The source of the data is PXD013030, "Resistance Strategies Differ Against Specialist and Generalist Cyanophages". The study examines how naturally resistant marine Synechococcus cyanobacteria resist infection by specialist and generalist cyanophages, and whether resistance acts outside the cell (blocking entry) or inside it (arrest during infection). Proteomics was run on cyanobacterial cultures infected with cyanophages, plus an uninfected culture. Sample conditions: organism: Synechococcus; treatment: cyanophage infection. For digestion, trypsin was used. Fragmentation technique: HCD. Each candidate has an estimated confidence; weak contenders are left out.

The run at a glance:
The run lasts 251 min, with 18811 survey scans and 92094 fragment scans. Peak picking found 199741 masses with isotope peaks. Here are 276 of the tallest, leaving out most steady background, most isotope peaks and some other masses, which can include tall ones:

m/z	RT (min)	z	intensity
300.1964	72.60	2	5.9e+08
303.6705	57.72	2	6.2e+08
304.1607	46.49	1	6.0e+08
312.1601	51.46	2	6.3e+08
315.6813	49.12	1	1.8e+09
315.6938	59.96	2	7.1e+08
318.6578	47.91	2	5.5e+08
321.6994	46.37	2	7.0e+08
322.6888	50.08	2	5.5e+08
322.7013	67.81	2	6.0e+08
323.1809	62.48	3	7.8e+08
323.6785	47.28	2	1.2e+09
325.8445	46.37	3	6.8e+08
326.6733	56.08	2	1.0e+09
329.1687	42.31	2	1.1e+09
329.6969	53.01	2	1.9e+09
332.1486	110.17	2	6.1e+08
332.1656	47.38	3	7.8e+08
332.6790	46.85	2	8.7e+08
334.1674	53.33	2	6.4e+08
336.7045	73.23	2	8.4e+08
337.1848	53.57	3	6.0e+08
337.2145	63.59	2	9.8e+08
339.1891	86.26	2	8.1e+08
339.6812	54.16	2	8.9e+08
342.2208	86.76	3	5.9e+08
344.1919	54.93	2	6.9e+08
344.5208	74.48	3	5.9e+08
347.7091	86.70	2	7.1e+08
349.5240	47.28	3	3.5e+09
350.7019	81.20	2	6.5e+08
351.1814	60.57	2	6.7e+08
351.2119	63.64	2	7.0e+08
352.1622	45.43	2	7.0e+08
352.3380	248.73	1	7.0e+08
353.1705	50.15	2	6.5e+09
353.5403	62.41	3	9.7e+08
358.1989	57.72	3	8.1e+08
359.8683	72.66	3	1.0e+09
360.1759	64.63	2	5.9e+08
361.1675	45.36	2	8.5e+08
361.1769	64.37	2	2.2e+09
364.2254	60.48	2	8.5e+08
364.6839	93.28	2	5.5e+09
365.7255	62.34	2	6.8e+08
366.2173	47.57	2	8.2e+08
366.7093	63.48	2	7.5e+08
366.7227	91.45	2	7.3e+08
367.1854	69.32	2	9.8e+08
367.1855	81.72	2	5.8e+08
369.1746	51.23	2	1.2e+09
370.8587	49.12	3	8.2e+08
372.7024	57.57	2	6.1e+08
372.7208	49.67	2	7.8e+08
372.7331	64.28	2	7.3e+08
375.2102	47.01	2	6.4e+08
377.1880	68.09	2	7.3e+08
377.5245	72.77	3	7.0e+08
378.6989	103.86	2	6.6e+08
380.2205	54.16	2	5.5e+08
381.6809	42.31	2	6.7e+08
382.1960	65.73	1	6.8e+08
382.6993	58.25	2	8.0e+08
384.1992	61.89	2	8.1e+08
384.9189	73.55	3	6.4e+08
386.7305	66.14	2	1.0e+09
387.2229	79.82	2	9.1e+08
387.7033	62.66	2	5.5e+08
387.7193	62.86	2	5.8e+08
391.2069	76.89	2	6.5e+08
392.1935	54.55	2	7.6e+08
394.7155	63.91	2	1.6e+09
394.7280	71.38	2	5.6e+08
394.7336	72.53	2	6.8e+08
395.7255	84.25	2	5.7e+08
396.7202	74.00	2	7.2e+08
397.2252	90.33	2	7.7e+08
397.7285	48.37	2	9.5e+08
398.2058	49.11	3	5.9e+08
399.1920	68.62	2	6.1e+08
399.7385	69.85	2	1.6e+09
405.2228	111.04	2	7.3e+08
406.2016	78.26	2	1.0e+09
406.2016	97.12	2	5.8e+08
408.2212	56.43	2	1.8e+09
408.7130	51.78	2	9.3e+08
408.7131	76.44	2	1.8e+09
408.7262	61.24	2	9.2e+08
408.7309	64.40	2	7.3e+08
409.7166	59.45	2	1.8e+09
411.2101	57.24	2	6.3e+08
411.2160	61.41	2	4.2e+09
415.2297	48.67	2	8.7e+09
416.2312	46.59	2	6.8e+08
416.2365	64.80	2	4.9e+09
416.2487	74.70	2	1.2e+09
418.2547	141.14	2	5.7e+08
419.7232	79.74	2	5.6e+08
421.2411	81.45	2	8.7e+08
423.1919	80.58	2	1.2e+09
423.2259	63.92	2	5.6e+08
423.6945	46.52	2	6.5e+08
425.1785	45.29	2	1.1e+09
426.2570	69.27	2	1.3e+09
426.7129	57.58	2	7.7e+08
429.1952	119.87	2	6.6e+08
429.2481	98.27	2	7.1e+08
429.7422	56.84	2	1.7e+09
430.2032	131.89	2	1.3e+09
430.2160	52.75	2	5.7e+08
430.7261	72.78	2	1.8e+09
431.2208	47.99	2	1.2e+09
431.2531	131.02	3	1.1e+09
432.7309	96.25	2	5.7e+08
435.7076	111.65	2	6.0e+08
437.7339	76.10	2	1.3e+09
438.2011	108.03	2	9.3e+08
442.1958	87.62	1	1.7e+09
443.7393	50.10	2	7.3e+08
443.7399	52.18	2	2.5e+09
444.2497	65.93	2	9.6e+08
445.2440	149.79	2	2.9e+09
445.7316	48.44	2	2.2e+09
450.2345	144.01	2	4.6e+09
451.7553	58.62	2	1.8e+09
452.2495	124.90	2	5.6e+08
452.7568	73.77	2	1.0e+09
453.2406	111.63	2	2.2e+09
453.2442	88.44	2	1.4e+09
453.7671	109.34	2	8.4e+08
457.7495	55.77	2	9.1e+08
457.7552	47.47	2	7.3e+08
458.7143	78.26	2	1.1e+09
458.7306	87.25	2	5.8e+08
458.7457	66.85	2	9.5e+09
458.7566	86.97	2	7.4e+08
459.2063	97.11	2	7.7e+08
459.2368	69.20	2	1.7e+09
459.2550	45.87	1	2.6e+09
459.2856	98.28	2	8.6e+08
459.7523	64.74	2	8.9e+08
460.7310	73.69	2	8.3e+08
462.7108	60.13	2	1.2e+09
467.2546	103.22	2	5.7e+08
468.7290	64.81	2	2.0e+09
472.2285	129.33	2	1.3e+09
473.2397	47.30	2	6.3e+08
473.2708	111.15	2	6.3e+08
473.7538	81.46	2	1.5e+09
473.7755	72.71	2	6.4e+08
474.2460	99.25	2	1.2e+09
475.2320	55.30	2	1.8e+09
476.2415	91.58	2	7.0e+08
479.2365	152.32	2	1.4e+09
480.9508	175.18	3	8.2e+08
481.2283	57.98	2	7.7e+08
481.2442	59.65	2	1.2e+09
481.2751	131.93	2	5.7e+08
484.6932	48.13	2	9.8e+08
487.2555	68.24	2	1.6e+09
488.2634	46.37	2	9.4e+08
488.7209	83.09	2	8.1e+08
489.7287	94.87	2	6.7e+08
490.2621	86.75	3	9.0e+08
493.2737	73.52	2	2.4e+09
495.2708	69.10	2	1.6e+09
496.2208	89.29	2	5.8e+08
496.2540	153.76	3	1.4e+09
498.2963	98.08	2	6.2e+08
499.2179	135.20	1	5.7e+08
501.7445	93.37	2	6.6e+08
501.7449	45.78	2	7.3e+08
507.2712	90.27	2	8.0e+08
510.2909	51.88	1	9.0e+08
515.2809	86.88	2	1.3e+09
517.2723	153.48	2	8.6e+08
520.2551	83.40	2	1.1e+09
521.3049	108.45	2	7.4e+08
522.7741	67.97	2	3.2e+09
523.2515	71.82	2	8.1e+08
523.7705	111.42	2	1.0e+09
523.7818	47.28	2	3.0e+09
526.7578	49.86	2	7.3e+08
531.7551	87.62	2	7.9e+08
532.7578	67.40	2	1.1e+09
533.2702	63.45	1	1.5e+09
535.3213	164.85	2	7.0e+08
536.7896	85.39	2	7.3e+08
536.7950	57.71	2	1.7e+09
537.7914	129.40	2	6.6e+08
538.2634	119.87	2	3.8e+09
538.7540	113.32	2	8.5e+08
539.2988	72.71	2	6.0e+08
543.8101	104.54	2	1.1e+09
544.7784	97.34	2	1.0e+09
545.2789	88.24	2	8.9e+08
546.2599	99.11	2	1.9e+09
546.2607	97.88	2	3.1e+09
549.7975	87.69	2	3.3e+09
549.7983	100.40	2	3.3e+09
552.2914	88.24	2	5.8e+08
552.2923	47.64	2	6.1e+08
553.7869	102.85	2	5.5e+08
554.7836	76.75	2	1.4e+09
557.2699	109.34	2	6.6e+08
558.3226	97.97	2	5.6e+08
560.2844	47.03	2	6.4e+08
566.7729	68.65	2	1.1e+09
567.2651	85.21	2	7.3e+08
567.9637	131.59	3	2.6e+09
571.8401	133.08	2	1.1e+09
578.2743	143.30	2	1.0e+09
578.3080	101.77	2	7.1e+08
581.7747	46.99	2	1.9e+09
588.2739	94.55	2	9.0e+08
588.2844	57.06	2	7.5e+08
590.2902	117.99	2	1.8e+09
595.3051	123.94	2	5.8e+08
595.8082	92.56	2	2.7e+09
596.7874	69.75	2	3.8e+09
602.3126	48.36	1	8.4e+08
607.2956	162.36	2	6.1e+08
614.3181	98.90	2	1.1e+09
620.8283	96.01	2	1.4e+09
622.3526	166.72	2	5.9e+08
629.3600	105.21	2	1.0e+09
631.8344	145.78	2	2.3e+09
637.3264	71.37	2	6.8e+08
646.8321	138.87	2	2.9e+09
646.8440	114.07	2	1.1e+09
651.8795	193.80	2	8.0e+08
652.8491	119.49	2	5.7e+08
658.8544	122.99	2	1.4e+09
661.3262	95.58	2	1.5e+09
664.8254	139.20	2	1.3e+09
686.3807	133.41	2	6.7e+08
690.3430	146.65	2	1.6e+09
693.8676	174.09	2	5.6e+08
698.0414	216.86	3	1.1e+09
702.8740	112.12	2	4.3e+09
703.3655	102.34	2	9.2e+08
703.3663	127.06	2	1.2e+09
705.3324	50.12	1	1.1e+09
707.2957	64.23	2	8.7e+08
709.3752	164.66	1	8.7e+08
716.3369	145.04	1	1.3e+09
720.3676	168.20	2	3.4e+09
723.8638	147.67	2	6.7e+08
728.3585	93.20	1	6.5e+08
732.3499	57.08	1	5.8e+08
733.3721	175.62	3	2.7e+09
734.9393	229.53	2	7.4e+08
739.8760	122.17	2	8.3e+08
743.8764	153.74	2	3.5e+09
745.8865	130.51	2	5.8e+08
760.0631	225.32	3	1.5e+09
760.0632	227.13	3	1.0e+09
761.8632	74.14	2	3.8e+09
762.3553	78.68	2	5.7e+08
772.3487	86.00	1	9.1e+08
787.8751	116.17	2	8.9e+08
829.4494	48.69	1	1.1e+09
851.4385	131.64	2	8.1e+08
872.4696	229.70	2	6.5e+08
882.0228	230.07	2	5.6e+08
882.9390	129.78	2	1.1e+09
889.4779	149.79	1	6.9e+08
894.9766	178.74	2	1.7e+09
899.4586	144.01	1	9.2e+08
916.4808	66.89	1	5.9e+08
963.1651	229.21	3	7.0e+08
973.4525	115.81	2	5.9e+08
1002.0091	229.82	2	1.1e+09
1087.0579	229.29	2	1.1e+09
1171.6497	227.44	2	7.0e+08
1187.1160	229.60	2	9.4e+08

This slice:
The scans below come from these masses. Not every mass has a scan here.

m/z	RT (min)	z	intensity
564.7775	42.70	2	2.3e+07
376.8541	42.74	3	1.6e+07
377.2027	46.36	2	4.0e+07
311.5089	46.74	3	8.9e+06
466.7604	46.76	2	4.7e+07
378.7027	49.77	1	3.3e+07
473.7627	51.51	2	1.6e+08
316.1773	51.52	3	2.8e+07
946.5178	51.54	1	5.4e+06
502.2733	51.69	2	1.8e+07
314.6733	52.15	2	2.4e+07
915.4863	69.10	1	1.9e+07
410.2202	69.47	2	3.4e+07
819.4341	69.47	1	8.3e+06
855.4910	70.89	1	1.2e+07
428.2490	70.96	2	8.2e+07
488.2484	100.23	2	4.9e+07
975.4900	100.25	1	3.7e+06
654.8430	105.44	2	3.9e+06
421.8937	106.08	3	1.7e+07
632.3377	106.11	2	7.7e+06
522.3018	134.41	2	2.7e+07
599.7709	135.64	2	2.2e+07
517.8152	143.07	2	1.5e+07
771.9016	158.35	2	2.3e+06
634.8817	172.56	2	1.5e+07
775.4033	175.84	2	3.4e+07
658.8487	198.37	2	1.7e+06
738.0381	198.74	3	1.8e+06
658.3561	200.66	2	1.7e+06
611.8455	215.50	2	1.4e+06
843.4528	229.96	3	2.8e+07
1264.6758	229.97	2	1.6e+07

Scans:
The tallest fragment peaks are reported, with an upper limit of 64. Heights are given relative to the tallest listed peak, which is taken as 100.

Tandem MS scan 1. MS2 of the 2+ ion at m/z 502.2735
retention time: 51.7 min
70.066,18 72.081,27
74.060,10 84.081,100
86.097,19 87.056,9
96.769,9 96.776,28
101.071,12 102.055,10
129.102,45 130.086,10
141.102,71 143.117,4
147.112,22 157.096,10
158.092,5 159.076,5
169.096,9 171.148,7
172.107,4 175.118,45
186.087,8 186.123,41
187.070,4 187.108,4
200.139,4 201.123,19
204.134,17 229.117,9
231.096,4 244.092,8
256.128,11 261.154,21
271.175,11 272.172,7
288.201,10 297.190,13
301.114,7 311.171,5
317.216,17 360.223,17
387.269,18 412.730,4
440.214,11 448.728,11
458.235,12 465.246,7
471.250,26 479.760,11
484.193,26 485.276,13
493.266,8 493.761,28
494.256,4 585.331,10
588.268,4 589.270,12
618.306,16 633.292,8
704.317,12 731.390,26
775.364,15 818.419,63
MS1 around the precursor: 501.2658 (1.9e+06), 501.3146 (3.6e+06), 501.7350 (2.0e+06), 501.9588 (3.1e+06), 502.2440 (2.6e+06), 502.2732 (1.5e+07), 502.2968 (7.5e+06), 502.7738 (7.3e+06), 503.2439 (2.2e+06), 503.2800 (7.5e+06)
Possible identities:
1. [Carbamidomethyl]-KSIEEVGGK | likely, 65%
2. K[Carbamidomethyl]SIEEVGGK | long shot, 25%
The doubt is over which residue is modified.
Ions assigned, taking the likeliest candidate: 147.11: y1; 204.13: y2; 261.15: y3; 360.22: y4; 618.31: y6; 731.39: y7; 818.42: y8; 186.12: b1; 129.10: y1-H2O; 130.09: y1-NH3; 187.11: y2-NH3; 471.25: y5-H2O; 256.13: b2-NH3; 493.27: prec-H2O 2+; 493.76: prec-NH3 2+; 72.08: imm V; 84.08: imm K-NH3; 86.10: imm L/I; 102.06: imm E

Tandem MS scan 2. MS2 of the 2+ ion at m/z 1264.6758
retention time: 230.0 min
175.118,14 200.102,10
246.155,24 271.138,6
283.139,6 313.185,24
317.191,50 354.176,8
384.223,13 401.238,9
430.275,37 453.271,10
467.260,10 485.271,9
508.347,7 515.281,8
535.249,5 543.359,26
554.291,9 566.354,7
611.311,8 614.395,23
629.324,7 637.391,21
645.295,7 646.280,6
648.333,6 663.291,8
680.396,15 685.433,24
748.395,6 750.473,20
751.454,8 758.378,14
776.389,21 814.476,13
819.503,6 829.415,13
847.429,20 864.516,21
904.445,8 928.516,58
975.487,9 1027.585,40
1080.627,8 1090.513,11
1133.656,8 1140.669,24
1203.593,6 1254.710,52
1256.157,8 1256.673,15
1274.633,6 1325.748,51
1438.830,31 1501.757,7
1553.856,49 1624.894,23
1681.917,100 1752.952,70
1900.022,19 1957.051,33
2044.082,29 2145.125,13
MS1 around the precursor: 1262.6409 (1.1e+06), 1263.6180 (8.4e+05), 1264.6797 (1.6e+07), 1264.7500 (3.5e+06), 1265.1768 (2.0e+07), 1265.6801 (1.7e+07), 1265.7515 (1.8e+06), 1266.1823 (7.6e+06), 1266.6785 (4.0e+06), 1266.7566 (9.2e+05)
Possible identities:
1. IAQATSGFAGADLANLVNEAALLAAR | near certain, 99%
Ions assigned: 175.12: y1; 246.16: y2; 317.19: y3; 430.28: y4; 543.36: y5; 614.40: y6; 685.43: y7; 814.48: y8; 928.52: y9; 1027.59: y10; 1140.67: y11; 1254.71: y12; 1325.75: y13; 1438.83: y14; 1553.86: y15; 1624.89: y16; 1681.92: y17; 1752.95: y18; 1900.02: y19; 1957.05: y20; 2044.08: y21; 2145.13: y22; 313.19: b3; 384.22: b4; 485.27: b5; 629.32: b7; 776.39: b8; 847.43: b9; 904.45: b10; 975.49: b11; 1090.51: b12; 1203.59: b13; 1274.63: b14; 1501.76: b16; 467.26: b5-H2O; 554.29: b6-H2O; 611.31: b7-H2O; 758.38: b8-H2O; 829.42: b9-H2O; 748.40: a8; 1256.16: prec-NH3 2+; 200.10: internal AQ; 271.14: internal AQA

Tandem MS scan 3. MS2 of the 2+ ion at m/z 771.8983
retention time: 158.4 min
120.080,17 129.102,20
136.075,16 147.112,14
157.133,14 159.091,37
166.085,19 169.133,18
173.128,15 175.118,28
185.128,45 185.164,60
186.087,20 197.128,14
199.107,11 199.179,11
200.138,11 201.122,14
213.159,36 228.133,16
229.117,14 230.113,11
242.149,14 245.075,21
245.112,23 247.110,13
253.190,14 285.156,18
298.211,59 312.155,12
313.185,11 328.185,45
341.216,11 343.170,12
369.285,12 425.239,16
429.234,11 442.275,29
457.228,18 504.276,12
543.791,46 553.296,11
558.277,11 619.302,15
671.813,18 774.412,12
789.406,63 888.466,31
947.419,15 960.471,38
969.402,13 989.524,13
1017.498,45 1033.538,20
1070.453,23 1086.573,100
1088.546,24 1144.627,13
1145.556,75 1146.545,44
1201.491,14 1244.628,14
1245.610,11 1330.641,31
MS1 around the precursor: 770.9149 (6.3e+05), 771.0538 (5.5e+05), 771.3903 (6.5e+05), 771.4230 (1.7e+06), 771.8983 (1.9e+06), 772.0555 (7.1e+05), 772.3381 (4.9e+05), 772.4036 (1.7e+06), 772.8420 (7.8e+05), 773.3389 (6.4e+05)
Possible identities:
1. VLDEPTVGLDIESR | near certain, 99%
Ions assigned: 175.12: y1; 504.28: y4; 619.30: y5; 789.41: y7; 989.52: y9; 1086.57: y10; 543.79: y10 2+; 1330.64: y12; 213.16: b2; 328.19: b3; 457.23: b4; 185.16: a2; 429.23: a4

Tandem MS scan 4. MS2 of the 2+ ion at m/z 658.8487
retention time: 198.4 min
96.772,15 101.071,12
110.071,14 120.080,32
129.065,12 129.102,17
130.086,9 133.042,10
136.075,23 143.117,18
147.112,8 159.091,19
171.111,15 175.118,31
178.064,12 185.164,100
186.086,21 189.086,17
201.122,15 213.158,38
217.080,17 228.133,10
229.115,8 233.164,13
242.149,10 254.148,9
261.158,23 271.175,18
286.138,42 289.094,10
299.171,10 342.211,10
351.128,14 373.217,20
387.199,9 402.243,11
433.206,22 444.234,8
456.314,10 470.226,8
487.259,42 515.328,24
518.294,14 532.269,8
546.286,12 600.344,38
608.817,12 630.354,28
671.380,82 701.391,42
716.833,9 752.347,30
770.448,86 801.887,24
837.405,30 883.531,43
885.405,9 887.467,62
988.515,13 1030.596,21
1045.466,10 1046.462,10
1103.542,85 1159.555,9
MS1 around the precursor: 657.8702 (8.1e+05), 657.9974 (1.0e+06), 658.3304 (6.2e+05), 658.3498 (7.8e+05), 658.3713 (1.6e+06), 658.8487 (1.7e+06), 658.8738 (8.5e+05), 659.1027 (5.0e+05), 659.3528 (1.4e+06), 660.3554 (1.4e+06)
Possible identities:
1. VIDTWADILNR picked at isotope +1 | very likely, 90%
Ions assigned: 175.12: y1; 402.24: y3; 515.33: y4; 630.35: y5; 701.39: y6; 887.47: y7; 444.23: y7 2+; 988.52: y8; 1103.54: y9; 608.82: y10 2+; 213.16: b2; 185.16: a2; 159.09: imm W

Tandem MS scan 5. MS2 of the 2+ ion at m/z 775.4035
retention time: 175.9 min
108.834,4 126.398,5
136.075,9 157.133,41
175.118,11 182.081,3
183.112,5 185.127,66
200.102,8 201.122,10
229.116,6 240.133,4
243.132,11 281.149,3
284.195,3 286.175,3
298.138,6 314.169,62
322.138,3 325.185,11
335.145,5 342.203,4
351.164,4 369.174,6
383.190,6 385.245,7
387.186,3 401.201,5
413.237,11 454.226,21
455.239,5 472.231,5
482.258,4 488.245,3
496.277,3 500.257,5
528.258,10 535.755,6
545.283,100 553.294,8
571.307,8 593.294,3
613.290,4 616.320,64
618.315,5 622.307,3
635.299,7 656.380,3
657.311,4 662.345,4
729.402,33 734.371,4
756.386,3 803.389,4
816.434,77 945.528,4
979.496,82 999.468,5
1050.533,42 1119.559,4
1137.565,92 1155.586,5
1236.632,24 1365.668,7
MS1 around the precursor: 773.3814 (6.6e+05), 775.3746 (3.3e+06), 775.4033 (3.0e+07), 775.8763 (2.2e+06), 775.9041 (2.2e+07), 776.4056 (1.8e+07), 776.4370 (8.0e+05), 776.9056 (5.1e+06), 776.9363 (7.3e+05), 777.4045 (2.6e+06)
Possible identities:
1. ALEVSAYSLAPLC[Carbamidomethyl]R | near certain, 99%
Ions assigned: 175.12: y1; 335.15: y2; 545.28: y4; 616.32: y5; 729.40: y6; 816.43: y7; 979.50: y8; 1050.53: y9; 1137.57: y10; 1236.63: y11; 1365.67: y12; 185.13: b2; 314.17: b3; 413.24: b4; 571.31: b6; 734.37: b7; 528.26: y4-NH3; 1119.56: y10-H2O; 482.26: b5-H2O; 553.29: b6-H2O; 803.39: b8-H2O; 157.13: a2; 286.18: a3; 385.25: a4; 183.11: internal SL-H2O; 201.12: internal SL; 229.12: internal EV; 243.13: internal LE; 322.14: internal SAY; 387.19: internal EVSA; 136.08: imm Y

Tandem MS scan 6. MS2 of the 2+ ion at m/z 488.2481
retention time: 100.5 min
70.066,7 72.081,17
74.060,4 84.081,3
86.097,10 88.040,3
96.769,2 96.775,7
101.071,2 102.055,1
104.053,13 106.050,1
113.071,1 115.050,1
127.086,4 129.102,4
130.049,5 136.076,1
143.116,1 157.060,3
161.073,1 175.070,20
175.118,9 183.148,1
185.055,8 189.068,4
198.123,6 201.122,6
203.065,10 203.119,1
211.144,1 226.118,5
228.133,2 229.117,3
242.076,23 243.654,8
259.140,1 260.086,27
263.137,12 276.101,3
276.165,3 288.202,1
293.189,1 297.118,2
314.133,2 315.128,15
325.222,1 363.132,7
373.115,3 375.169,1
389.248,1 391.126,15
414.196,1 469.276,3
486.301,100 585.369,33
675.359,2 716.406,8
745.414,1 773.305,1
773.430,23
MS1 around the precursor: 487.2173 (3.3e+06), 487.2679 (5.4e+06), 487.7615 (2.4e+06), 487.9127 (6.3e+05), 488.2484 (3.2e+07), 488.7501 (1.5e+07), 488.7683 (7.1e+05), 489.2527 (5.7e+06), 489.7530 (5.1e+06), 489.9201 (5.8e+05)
Possible identities:
1. DSGMVPITR | near certain, 99%
Ions assigned: 175.12: y1; 276.17: y2; 389.25: y3; 486.30: y4; 243.65: y4 2+; 585.37: y5; 293.19: y5 2+; 716.41: y6; 773.43: y7; 203.07: b2; 260.09: b3; 391.13: b4; 259.14: y2-NH3; 469.28: y4-NH3; 185.06: b2-H2O; 242.08: b3-H2O; 373.12: b4-H2O; 88.04: a1; 175.07: a2; 363.13: a4; 161.07: internal GM-CO; 183.15: internal PI-CO; 189.07: internal GM; 211.14: internal PI; 276.10: internal SGM; 375.17: internal SGMV; 70.07: imm P; 72.08: imm V; 74.06: imm T; 86.10: imm L/I; 104.05: imm M

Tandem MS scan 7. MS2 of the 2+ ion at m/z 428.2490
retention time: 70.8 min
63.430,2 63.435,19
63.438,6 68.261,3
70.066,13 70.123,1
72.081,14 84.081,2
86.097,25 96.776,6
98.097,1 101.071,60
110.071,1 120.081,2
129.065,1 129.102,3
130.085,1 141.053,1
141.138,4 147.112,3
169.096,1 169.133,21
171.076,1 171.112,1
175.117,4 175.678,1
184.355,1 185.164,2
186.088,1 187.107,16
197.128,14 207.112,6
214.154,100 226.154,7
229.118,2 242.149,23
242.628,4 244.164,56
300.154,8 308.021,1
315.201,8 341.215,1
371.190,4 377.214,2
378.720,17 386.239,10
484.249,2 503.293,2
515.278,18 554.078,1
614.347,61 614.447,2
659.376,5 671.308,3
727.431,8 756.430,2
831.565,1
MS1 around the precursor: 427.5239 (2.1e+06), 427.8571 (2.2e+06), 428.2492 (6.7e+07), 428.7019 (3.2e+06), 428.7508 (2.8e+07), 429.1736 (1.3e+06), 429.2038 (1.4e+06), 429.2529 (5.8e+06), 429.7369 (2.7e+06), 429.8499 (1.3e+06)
Possible identities:
1. [Carbamidomethyl]-ALVEAAPK | very likely, 85%
2. anything else | long shot, 15%
Ions assigned: 147.11: y1; 244.16: y2; 315.20: y3; 386.24: y4; 515.28: y5; 614.35: y6; 727.43: y7; 129.07: b1; 242.15: b2; 341.22: b3; 129.10: y1-H2O; 130.09: y1-NH3; 226.15: y2-H2O; 101.07: a1; 214.15: a2; 169.10: internal AP; 229.12: internal VE; 300.15: internal VEA; 371.19: internal VEAA; 70.07: imm P; 72.08: imm V; 84.08: imm K-NH3; 86.10: imm L/I

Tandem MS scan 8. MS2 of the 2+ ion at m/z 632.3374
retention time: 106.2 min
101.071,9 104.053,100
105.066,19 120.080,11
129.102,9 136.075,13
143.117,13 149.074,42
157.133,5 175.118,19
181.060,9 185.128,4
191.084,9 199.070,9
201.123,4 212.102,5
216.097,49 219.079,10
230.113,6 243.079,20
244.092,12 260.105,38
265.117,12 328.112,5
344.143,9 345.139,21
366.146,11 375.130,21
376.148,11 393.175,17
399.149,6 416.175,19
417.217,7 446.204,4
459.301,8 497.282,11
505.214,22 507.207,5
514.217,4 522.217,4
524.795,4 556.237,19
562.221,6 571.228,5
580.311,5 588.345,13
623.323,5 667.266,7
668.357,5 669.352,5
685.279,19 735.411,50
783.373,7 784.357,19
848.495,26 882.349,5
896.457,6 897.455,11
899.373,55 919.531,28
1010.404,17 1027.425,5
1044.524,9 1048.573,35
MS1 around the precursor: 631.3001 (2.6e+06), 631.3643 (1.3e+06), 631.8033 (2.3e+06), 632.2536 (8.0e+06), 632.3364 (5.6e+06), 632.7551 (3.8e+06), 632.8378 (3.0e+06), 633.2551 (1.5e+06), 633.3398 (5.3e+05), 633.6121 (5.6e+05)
Possible identities:
1. SQEAIFEK[Carbamidomethyl]VR | likely, 70%
2. anything else | long shot, 30%
Ions assigned: 175.12: y1; 459.30: y3; 588.35: y4; 735.41: y5; 848.50: y6; 919.53: y7; 1048.57: y8; 524.80: y8 2+; 216.10: b2; 345.14: b3; 416.18: b4; 580.31: y9-NH3 2+; 199.07: b2-NH3; 328.11: b3-NH3; 399.15: b4-NH3; 101.07: imm Q; 120.08: imm F

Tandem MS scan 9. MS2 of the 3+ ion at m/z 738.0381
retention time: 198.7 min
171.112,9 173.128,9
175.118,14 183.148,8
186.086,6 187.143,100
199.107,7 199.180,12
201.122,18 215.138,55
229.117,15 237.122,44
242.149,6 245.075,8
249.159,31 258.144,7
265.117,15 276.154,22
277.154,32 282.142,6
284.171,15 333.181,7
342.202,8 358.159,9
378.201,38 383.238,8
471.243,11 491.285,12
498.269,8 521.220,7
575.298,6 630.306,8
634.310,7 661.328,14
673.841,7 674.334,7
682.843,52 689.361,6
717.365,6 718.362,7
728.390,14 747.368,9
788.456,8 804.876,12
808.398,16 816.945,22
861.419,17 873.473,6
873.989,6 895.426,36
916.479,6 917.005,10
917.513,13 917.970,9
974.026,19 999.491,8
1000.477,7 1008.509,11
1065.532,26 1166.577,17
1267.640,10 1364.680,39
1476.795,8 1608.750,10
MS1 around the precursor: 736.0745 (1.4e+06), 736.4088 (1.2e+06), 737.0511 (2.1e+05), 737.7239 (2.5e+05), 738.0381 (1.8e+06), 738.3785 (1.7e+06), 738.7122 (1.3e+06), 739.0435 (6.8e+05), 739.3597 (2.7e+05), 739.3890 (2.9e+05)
Possible identities:
1. TLYLIDEPTTGLSFYDVHK | very likely, 90%
Ions assigned: 284.17: y2; 383.24: y3; 498.27: y4; 661.33: y5; 808.40: y6; 895.43: y7; 1008.51: y8; 1065.53: y9; 1166.58: y10; 1267.64: y11; 634.31: y11 2+; 1364.68: y12; 682.84: y12 2+; 747.37: y13 2+; 1608.75: y14; 804.88: y14 2+; 861.42: y15 2+; 917.97: y16 2+; 999.49: y17 2+; 215.14: b2; 378.20: b3; 491.29: b4; 673.84: y12-H2O 2+; 674.33: y12-NH3 2+; 187.14: a2; 171.11: internal GL; 173.13: internal LS-CO; 199.11: internal PT; 201.12: internal LS; 229.12: internal ID; 245.08: internal DE; 249.16: internal LY-CO; 258.14: internal GLS; 277.15: internal LY; 342.20: internal LID; 358.16: internal IDE; 471.24: internal LIDE

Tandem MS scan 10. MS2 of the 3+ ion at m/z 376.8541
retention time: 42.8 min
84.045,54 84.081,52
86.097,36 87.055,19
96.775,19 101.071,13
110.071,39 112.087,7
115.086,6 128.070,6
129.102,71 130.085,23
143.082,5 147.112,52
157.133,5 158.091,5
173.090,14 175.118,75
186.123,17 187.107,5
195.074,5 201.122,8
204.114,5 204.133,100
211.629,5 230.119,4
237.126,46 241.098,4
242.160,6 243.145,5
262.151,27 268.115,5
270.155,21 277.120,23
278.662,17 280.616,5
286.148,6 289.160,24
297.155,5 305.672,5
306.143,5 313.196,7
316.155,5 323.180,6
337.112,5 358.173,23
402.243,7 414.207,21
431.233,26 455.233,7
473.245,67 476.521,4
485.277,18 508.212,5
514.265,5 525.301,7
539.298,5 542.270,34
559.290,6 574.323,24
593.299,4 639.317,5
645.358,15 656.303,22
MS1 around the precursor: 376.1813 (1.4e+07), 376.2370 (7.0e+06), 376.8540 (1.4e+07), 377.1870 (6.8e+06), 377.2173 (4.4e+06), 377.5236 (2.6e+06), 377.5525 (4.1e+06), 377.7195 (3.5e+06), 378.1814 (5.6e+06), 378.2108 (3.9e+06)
Possible identities:
1. REQQNPSGGR | near certain, 99%
Ions assigned: 175.12: y1; 289.16: y3; 473.25: y5; 237.13: y5 2+; 358.17: y7 2+; 286.15: b2; 414.21: b3; 542.27: b4; 656.30: b5; 158.09: y1-NH3; 455.23: y5-H2O; 84.05: imm E-H2O; 87.06: imm N; 101.07: imm Q; 112.09: imm R-NH3

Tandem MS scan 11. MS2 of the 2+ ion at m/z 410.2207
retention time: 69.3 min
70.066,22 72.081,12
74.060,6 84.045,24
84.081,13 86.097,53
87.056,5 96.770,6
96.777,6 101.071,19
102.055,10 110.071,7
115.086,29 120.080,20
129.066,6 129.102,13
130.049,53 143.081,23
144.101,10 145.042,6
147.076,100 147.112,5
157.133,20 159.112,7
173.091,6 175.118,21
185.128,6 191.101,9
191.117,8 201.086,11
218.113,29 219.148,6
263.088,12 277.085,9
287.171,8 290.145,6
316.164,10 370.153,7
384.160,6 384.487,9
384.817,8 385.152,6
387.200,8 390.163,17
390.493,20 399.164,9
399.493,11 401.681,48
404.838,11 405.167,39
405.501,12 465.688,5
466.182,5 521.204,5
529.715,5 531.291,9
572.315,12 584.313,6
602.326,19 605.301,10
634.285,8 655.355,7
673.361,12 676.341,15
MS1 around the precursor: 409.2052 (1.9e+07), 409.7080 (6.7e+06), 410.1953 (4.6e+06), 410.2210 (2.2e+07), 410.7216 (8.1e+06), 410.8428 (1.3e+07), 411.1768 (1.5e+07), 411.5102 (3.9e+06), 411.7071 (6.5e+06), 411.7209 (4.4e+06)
Possible identities:
1. KGTPFAAQ | very likely, 95%
Ions assigned: 147.08: y1; 218.11: y2; 287.17: b3; 531.29: b5; 602.33: b6; 673.36: b7; 129.07: y1-H2O; 130.05: y1-NH3; 201.09: y2-NH3; 584.31: b6-H2O; 655.36: b7-H2O; 316.16: internal PFA; 387.20: internal PFAA; 70.07: imm P; 74.06: imm T; 84.05: imm Q-NH3; 84.08: imm K-NH3; 101.07: imm Q; 120.08: imm F

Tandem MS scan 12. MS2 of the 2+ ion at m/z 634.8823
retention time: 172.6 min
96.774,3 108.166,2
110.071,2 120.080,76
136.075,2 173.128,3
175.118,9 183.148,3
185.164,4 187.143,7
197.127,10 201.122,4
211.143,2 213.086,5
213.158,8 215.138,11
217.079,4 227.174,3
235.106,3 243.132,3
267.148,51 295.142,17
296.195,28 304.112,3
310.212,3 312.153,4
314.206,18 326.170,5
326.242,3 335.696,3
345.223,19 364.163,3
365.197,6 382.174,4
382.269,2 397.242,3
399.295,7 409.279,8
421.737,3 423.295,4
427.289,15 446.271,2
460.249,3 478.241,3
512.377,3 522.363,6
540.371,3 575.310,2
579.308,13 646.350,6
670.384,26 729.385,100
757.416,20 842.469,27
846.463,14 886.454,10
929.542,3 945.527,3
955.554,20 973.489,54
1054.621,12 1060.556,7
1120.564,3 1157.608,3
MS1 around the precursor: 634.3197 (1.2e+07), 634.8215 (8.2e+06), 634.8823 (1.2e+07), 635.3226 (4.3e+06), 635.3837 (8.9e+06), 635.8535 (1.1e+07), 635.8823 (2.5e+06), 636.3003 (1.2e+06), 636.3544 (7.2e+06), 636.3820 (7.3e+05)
Possible identities:
1. LTVLLPQSLER | near certain, 99%
Ions assigned: 175.12: y1; 729.39: y6; 365.20: y6 2+; 842.47: y7; 421.74: y7 2+; 955.55: y8; 1054.62: y9; 215.14: b2; 314.21: b3; 427.29: b4; 540.37: b5; 197.13: b2-H2O; 296.20: b3-H2O; 409.28: b4-H2O; 522.36: b5-H2O; 187.14: a2; 399.30: a4; 512.38: a5; 326.24: internal VLL; 423.30: internal VLLP
Likely also present: FFSESPLDGLR (2+), giving 295.14: b2; 345.22: y3; 382.17: b3; 460.25: y4; 670.38: y6; 757.42: y7; 886.45: y8; 973.49: y9; 1120.56: y10

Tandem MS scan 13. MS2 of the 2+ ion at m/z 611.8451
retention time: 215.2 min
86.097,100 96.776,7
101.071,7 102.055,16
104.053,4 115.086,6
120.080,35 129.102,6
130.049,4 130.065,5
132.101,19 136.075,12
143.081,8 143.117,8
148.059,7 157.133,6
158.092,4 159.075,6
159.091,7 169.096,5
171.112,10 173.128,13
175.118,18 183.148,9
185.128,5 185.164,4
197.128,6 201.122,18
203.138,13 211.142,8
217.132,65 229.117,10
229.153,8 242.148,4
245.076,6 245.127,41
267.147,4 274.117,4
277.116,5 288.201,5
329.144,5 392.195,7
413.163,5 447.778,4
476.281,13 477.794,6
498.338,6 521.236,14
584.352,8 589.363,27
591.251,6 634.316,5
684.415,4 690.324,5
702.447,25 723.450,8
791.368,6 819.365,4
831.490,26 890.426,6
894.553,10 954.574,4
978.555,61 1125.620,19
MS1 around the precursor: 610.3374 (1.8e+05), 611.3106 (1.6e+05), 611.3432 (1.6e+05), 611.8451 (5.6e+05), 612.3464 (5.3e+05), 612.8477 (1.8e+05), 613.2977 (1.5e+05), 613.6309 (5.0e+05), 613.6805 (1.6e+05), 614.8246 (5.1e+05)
Possible identities:
1. PFFEIITSIR | near certain, 99%
Ions assigned: 175.12: y1; 288.20: y2; 476.28: y4; 589.36: y5; 702.45: y6; 831.49: y7; 978.56: y8; 1125.62: y9; 245.13: b2; 392.20: b3; 521.24: b4; 634.32: b5; 158.09: y1-NH3; 217.13: a2; 173.13: internal SI-CO; 201.12: internal SI; 277.12: internal FE; 86.10: imm L/I; 102.06: imm E; 120.08: imm F

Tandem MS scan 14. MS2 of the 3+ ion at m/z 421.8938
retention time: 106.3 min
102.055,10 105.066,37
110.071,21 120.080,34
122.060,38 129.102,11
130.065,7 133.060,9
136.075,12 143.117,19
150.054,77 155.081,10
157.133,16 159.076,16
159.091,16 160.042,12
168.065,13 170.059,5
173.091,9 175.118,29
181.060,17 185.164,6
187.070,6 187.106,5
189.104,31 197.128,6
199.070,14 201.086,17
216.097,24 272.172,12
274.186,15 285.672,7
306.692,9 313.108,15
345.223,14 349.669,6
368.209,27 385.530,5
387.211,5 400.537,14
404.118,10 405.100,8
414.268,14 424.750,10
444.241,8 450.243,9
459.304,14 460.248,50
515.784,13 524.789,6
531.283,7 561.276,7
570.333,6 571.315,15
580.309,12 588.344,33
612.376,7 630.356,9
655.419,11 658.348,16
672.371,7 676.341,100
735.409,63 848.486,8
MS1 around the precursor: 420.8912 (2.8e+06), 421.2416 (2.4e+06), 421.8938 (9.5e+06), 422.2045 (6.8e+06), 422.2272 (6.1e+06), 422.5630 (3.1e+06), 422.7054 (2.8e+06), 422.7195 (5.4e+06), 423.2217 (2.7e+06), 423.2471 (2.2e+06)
Possible identities:
1. SQEAIFEK[Carbamidomethyl]VR | likely, 75%
2. anything else | long shot, 25%
Ions assigned: 175.12: y1; 274.19: y2; 459.30: y3; 588.34: y4; 735.41: y5; 368.21: y5 2+; 848.49: y6; 424.75: y6 2+; 524.79: y8 2+; 216.10: b2; 570.33: y4-H2O; 571.32: y4-NH3; 285.67: y4-H2O 2+; 515.78: y8-H2O 2+; 580.31: y9-NH3 2+; 199.07: b2-NH3; 102.06: imm E; 120.08: imm F

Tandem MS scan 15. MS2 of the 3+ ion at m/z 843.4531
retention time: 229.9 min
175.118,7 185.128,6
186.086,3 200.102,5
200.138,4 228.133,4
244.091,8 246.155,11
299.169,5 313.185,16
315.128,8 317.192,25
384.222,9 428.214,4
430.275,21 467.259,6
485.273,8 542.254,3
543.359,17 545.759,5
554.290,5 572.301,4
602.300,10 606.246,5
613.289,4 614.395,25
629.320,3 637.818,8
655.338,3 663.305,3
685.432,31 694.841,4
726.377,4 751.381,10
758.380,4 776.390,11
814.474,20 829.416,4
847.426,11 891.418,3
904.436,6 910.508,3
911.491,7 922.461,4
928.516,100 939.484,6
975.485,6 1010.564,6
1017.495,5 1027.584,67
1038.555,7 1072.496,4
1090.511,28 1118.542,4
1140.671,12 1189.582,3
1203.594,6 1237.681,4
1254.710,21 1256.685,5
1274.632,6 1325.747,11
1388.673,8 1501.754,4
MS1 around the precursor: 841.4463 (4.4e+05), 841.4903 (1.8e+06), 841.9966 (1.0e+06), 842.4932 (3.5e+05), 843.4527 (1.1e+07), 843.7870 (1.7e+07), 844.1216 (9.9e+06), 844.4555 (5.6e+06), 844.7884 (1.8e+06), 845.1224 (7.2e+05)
Same neutral mass as scan 2, in a different charge state and at about the same time. Recurring here: that scan's y6, y7, y8, y9, y10, y11, y12 and y13.
Possible identities:
1. IAQATSGFAGADLANLVNEAALLAAR | near certain, 99%
Ions assigned: 175.12: y1; 246.16: y2; 317.19: y3; 430.28: y4; 543.36: y5; 614.40: y6; 685.43: y7; 814.47: y8; 928.52: y9; 1027.58: y10; 1140.67: y11; 1254.71: y12; 1325.75: y13; 185.13: b2; 313.19: b3; 384.22: b4; 485.27: b5; 572.30: b6; 629.32: b7; 776.39: b8; 847.43: b9; 975.49: b11; 1090.51: b12; 1203.59: b13; 1274.63: b14; 1388.67: b15; 1501.75: b16; 910.51: y9-H2O; 911.49: y9-NH3; 1010.56: y10-NH3; 1237.68: y12-NH3; 467.26: b5-H2O; 554.29: b6-H2O; 758.38: b8-H2O; 829.42: b9-H2O; 1072.50: b12-H2O; 186.09: internal AN; 200.10: internal AQ; 200.14: internal NL-CO; 228.13: internal NL; 244.09: internal NE; 299.17: internal LAN; 315.13: internal NEA

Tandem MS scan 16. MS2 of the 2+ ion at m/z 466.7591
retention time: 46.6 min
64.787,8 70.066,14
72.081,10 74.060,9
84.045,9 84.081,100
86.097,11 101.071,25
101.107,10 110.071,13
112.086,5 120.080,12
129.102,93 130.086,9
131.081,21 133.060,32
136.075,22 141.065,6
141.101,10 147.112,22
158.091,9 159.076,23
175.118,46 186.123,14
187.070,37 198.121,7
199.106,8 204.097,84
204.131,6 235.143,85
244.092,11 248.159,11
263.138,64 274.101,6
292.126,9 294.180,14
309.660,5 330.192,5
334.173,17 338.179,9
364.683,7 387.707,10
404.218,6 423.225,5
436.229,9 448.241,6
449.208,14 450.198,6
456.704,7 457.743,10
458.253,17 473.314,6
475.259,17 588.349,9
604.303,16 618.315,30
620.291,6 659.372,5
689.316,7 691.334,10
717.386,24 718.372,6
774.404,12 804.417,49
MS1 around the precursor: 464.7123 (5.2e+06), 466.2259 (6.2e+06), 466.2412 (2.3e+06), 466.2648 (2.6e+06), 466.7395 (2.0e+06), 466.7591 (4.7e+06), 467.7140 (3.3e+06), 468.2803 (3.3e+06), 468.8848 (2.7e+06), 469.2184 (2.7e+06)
Possible identities:
1. KSLEATQR | near certain, 98%
Ions assigned: 175.12: y1; 404.22: y3; 475.26: y4; 604.30: y5; 717.39: y6; 804.42: y7; 458.25: b4; 158.09: y1-NH3; 198.12: b2-H2O; 199.11: b2-NH3; 101.11: a1; 74.06: imm T; 84.05: imm E-H2O; 84.08: imm K-NH3; 86.10: imm L/I; 101.07: imm Q; 112.09: imm R-NH3

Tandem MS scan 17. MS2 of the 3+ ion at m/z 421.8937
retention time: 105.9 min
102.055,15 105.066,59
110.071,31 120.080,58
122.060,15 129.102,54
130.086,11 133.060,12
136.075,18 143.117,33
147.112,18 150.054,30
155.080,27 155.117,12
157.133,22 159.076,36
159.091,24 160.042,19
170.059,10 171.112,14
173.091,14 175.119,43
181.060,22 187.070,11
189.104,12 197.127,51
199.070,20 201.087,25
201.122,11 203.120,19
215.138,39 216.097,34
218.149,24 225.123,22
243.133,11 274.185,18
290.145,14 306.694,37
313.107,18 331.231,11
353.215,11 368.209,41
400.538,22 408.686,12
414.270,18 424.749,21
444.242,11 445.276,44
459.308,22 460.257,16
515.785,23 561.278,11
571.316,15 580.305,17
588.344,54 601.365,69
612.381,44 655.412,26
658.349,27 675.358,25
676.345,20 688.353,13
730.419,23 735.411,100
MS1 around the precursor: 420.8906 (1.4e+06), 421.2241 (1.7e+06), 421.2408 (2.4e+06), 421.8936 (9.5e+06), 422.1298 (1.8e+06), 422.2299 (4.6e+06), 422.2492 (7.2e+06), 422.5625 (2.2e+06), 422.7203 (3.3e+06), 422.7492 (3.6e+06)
Possible identities:
1. SQEAIFEK[Carbamidomethyl]VR | likely, 70%
2. anything else | long shot, 30%
Ions assigned: 175.12: y1; 274.19: y2; 588.34: y4; 735.41: y5; 368.21: y5 2+; 424.75: y6 2+; 216.10: b2; 571.32: y4-NH3; 515.79: y8-H2O 2+; 580.31: y9-NH3 2+; 199.07: b2-NH3; 102.06: imm E; 120.08: imm F

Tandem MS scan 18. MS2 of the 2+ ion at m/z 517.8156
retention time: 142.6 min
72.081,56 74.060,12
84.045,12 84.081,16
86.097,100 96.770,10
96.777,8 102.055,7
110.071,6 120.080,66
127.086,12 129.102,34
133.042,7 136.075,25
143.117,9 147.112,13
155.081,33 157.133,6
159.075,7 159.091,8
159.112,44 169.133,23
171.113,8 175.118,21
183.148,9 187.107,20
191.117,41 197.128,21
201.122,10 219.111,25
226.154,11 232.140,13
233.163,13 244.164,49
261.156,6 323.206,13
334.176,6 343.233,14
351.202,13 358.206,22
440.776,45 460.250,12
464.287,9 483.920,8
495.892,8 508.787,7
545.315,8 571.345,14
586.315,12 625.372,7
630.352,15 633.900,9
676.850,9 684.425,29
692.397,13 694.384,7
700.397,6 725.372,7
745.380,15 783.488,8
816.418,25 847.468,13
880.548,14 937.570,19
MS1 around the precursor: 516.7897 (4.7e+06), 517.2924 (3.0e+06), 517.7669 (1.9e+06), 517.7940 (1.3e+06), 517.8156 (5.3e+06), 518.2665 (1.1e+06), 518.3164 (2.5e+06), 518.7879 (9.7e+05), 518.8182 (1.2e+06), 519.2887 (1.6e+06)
Possible identities:
1. PGPVLIDVPK | very likely, 95%
Ions assigned: 147.11: y1; 244.16: y2; 343.23: y3; 571.35: y5; 684.43: y6; 783.49: y7; 880.55: y8; 440.78: y8 2+; 937.57: y9; 155.08: b2; 351.20: b4; 464.29: b5; 692.40: b7; 129.10: y1-H2O; 226.15: y2-H2O; 127.09: a2; 323.21: a4; 72.08: imm V; 84.08: imm K-NH3; 86.10: imm L/I

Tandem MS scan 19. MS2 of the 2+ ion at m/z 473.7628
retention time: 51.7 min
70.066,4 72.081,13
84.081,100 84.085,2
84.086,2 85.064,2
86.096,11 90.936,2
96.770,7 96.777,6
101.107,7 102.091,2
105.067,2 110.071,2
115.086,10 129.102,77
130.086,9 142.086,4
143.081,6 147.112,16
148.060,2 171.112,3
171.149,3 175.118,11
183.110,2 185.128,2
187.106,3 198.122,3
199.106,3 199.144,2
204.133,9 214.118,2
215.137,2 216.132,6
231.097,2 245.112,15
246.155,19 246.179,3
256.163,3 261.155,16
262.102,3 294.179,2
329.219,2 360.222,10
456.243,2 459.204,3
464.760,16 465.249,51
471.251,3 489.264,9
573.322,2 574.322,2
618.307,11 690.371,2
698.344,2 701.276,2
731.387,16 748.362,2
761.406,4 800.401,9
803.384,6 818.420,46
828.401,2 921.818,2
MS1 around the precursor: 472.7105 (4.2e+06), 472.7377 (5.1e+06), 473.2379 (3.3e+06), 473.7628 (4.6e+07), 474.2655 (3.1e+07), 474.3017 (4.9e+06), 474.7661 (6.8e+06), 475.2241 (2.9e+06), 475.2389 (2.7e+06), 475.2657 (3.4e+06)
Possible identities:
1. KSIEEVGGK | near certain, 99%
Ions assigned: 147.11: y1; 204.13: y2; 261.16: y3; 360.22: y4; 489.26: y5; 618.31: y6; 731.39: y7; 818.42: y8; 216.13: b2; 329.22: b3; 800.40: b8; 129.10: y1-H2O; 130.09: y1-NH3; 187.11: y2-NH3; 471.25: y5-H2O; 198.12: b2-H2O; 199.11: b2-NH3; 101.11: a1; 464.76: prec-H2O 2+; 465.25: prec-NH3 2+; 214.12: internal VGG; 459.20: internal SIEE; 72.08: imm V; 84.08: imm K-NH3; 86.10: imm L/I

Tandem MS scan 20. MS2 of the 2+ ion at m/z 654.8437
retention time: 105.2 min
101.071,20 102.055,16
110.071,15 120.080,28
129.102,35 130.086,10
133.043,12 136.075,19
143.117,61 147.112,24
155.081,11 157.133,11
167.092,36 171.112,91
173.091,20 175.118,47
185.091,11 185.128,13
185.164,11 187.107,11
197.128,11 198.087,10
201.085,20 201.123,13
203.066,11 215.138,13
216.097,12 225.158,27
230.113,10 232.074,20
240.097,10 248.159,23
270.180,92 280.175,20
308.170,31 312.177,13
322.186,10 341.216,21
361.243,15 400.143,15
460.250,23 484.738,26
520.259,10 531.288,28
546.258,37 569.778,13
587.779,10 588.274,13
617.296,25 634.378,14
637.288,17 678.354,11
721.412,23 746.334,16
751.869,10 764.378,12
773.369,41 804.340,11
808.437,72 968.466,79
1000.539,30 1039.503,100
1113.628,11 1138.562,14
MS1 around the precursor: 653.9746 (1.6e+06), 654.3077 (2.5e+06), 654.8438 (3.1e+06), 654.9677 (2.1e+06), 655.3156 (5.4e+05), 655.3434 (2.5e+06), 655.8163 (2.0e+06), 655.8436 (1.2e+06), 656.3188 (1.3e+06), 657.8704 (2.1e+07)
Possible identities:
1. GVIAC[Carbamidomethyl]SSSSVITK | very likely, 85%
2. GIVAC[Carbamidomethyl]SSSSVITK | long shot, 10%
The order of two neighbouring residues is in doubt.
Ions assigned, taking the likeliest candidate: 147.11: y1; 248.16: y2; 361.24: y3; 634.38: y6; 721.41: y7; 808.44: y8; 968.47: y9; 484.74: y9 2+; 1039.50: y10; 520.26: y10 2+; 270.18: b3; 341.22: b4; 588.27: b6; 130.09: y1-NH3; 129.10: a2; 133.04: imm C(cam)

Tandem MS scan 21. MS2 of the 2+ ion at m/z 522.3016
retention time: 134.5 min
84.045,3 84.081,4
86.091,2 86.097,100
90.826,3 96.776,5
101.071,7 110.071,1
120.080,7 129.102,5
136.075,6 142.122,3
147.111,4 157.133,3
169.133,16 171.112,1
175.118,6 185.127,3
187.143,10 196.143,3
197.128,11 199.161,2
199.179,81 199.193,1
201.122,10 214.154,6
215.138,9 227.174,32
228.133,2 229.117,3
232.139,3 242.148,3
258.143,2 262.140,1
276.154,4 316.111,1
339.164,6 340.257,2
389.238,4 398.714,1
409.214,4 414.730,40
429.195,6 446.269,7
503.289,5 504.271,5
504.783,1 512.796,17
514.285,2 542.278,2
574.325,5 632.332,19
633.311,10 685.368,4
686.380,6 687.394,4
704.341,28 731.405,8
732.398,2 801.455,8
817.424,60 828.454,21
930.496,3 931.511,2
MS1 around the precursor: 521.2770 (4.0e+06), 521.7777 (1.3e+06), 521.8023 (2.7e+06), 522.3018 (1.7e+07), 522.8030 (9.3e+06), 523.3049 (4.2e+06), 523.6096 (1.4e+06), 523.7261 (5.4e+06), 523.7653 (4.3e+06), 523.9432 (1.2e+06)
Possible identities:
1. LIIAEDIEK | near certain, 99%
Ions assigned: 147.11: y1; 276.15: y2; 389.24: y3; 633.31: y5; 704.34: y6; 817.42: y7; 409.21: y7 2+; 930.50: y8; 227.17: b2; 340.26: b3; 129.10: y1-H2O; 258.14: y2-H2O; 199.18: a2; 157.13: internal IA-CO; 185.13: internal IA; 201.12: internal DI-CO; 229.12: internal DI; 316.11: internal AED; 429.20: internal IAED; 84.05: imm E-H2O; 84.08: imm K-NH3; 86.10: imm L/I

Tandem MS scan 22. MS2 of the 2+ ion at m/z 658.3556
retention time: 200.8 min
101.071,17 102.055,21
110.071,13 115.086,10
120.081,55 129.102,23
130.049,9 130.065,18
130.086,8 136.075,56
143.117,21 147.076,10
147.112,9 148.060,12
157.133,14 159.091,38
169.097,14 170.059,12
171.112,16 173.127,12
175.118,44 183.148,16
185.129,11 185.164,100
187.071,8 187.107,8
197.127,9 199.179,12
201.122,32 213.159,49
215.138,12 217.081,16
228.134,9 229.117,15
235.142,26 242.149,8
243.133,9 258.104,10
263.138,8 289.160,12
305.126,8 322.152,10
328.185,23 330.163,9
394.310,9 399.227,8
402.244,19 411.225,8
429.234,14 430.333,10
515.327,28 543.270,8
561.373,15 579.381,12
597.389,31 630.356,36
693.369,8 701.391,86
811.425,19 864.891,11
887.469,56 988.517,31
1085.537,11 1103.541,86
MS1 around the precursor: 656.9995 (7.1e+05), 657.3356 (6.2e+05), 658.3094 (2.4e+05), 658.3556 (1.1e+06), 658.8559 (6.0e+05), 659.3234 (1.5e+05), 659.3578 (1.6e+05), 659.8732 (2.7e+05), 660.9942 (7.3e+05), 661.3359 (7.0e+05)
Possible identities:
1. VIDTWADILNR | near certain, 99%
Ions assigned: 175.12: y1; 289.16: y2; 402.24: y3; 515.33: y4; 630.36: y5; 701.39: y6; 887.47: y7; 988.52: y8; 1103.54: y9; 213.16: b2; 328.19: b3; 429.23: b4; 1085.54: y9-H2O; 543.27: y9-H2O 2+; 411.23: b4-H2O; 185.16: a2; 187.07: internal AD; 201.12: internal ID-CO; 217.08: internal DT; 228.13: internal LN; 229.12: internal ID; 330.16: internal IDT; 159.09: imm W

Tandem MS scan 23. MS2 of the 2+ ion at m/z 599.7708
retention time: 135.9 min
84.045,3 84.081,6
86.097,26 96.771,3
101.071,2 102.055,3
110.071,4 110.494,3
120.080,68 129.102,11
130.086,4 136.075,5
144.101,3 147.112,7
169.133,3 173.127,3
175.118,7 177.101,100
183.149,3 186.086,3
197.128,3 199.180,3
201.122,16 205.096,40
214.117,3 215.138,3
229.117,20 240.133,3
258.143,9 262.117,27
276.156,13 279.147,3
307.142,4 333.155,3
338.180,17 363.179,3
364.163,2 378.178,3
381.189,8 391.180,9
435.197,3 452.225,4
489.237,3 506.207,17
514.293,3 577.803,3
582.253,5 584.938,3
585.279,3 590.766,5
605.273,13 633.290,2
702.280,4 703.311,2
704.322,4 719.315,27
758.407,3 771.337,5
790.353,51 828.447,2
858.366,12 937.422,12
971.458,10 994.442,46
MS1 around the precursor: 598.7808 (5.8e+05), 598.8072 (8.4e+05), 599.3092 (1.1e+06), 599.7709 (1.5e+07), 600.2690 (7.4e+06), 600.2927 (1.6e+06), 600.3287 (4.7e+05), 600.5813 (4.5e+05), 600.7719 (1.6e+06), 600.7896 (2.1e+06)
Possible identities:
1. GFGFANVDDEK | near certain, 99%
Ions assigned: 147.11: y1; 276.16: y2; 391.18: y3; 506.21: y4; 605.27: y5; 719.32: y6; 790.35: y7; 937.42: y8; 994.44: y9; 205.10: b2; 262.12: b3; 129.10: y1-H2O; 130.09: y1-NH3; 258.14: y2-H2O; 177.10: a2; 590.77: prec-H2O 2+; 186.09: internal AN; 214.12: internal NV; 333.16: internal FAN; 84.05: imm E-H2O; 84.08: imm K-NH3; 102.06: imm E; 120.08: imm F

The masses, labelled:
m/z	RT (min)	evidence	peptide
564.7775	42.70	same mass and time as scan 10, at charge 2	REQQNPSGGR
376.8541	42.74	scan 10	REQQNPSGGR
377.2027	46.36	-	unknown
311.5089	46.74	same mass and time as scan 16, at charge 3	KSLEATQR
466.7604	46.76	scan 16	KSLEATQR
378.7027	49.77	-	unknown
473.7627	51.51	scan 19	KSIEEVGGK
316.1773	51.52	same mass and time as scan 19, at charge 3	KSIEEVGGK
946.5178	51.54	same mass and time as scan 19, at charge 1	KSIEEVGGK
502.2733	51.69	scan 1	[Carbamidomethyl]-KSIEEVGGK (site uncertain)
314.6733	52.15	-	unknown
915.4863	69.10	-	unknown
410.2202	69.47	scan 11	KGTPFAAQ
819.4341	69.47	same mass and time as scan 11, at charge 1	KGTPFAAQ
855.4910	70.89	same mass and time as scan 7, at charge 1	[Carbamidomethyl]-ALVEAAPK
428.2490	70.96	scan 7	[Carbamidomethyl]-ALVEAAPK
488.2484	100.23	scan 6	DSGMVPITR
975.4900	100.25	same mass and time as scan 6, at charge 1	DSGMVPITR
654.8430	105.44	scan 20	GVIAC[Carbamidomethyl]SSSSVITK
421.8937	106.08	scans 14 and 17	SQEAIFEK[Carbamidomethyl]VR (uncertain)
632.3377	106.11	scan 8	SQEAIFEK[Carbamidomethyl]VR (uncertain)
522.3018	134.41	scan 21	LIIAEDIEK
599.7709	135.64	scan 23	GFGFANVDDEK
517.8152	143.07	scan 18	PGPVLIDVPK
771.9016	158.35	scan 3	VLDEPTVGLDIESR
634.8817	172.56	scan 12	LTVLLPQSLER
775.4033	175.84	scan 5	ALEVSAYSLAPLC[Carbamidomethyl]R
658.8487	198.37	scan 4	VIDTWADILNR picked at isotope +1
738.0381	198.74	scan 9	TLYLIDEPTTGLSFYDVHK
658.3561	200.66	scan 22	VIDTWADILNR
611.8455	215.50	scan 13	PFFEIITSIR
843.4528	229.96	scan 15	IAQATSGFAGADLANLVNEAALLAAR
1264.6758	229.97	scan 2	IAQATSGFAGADLANLVNEAALLAAR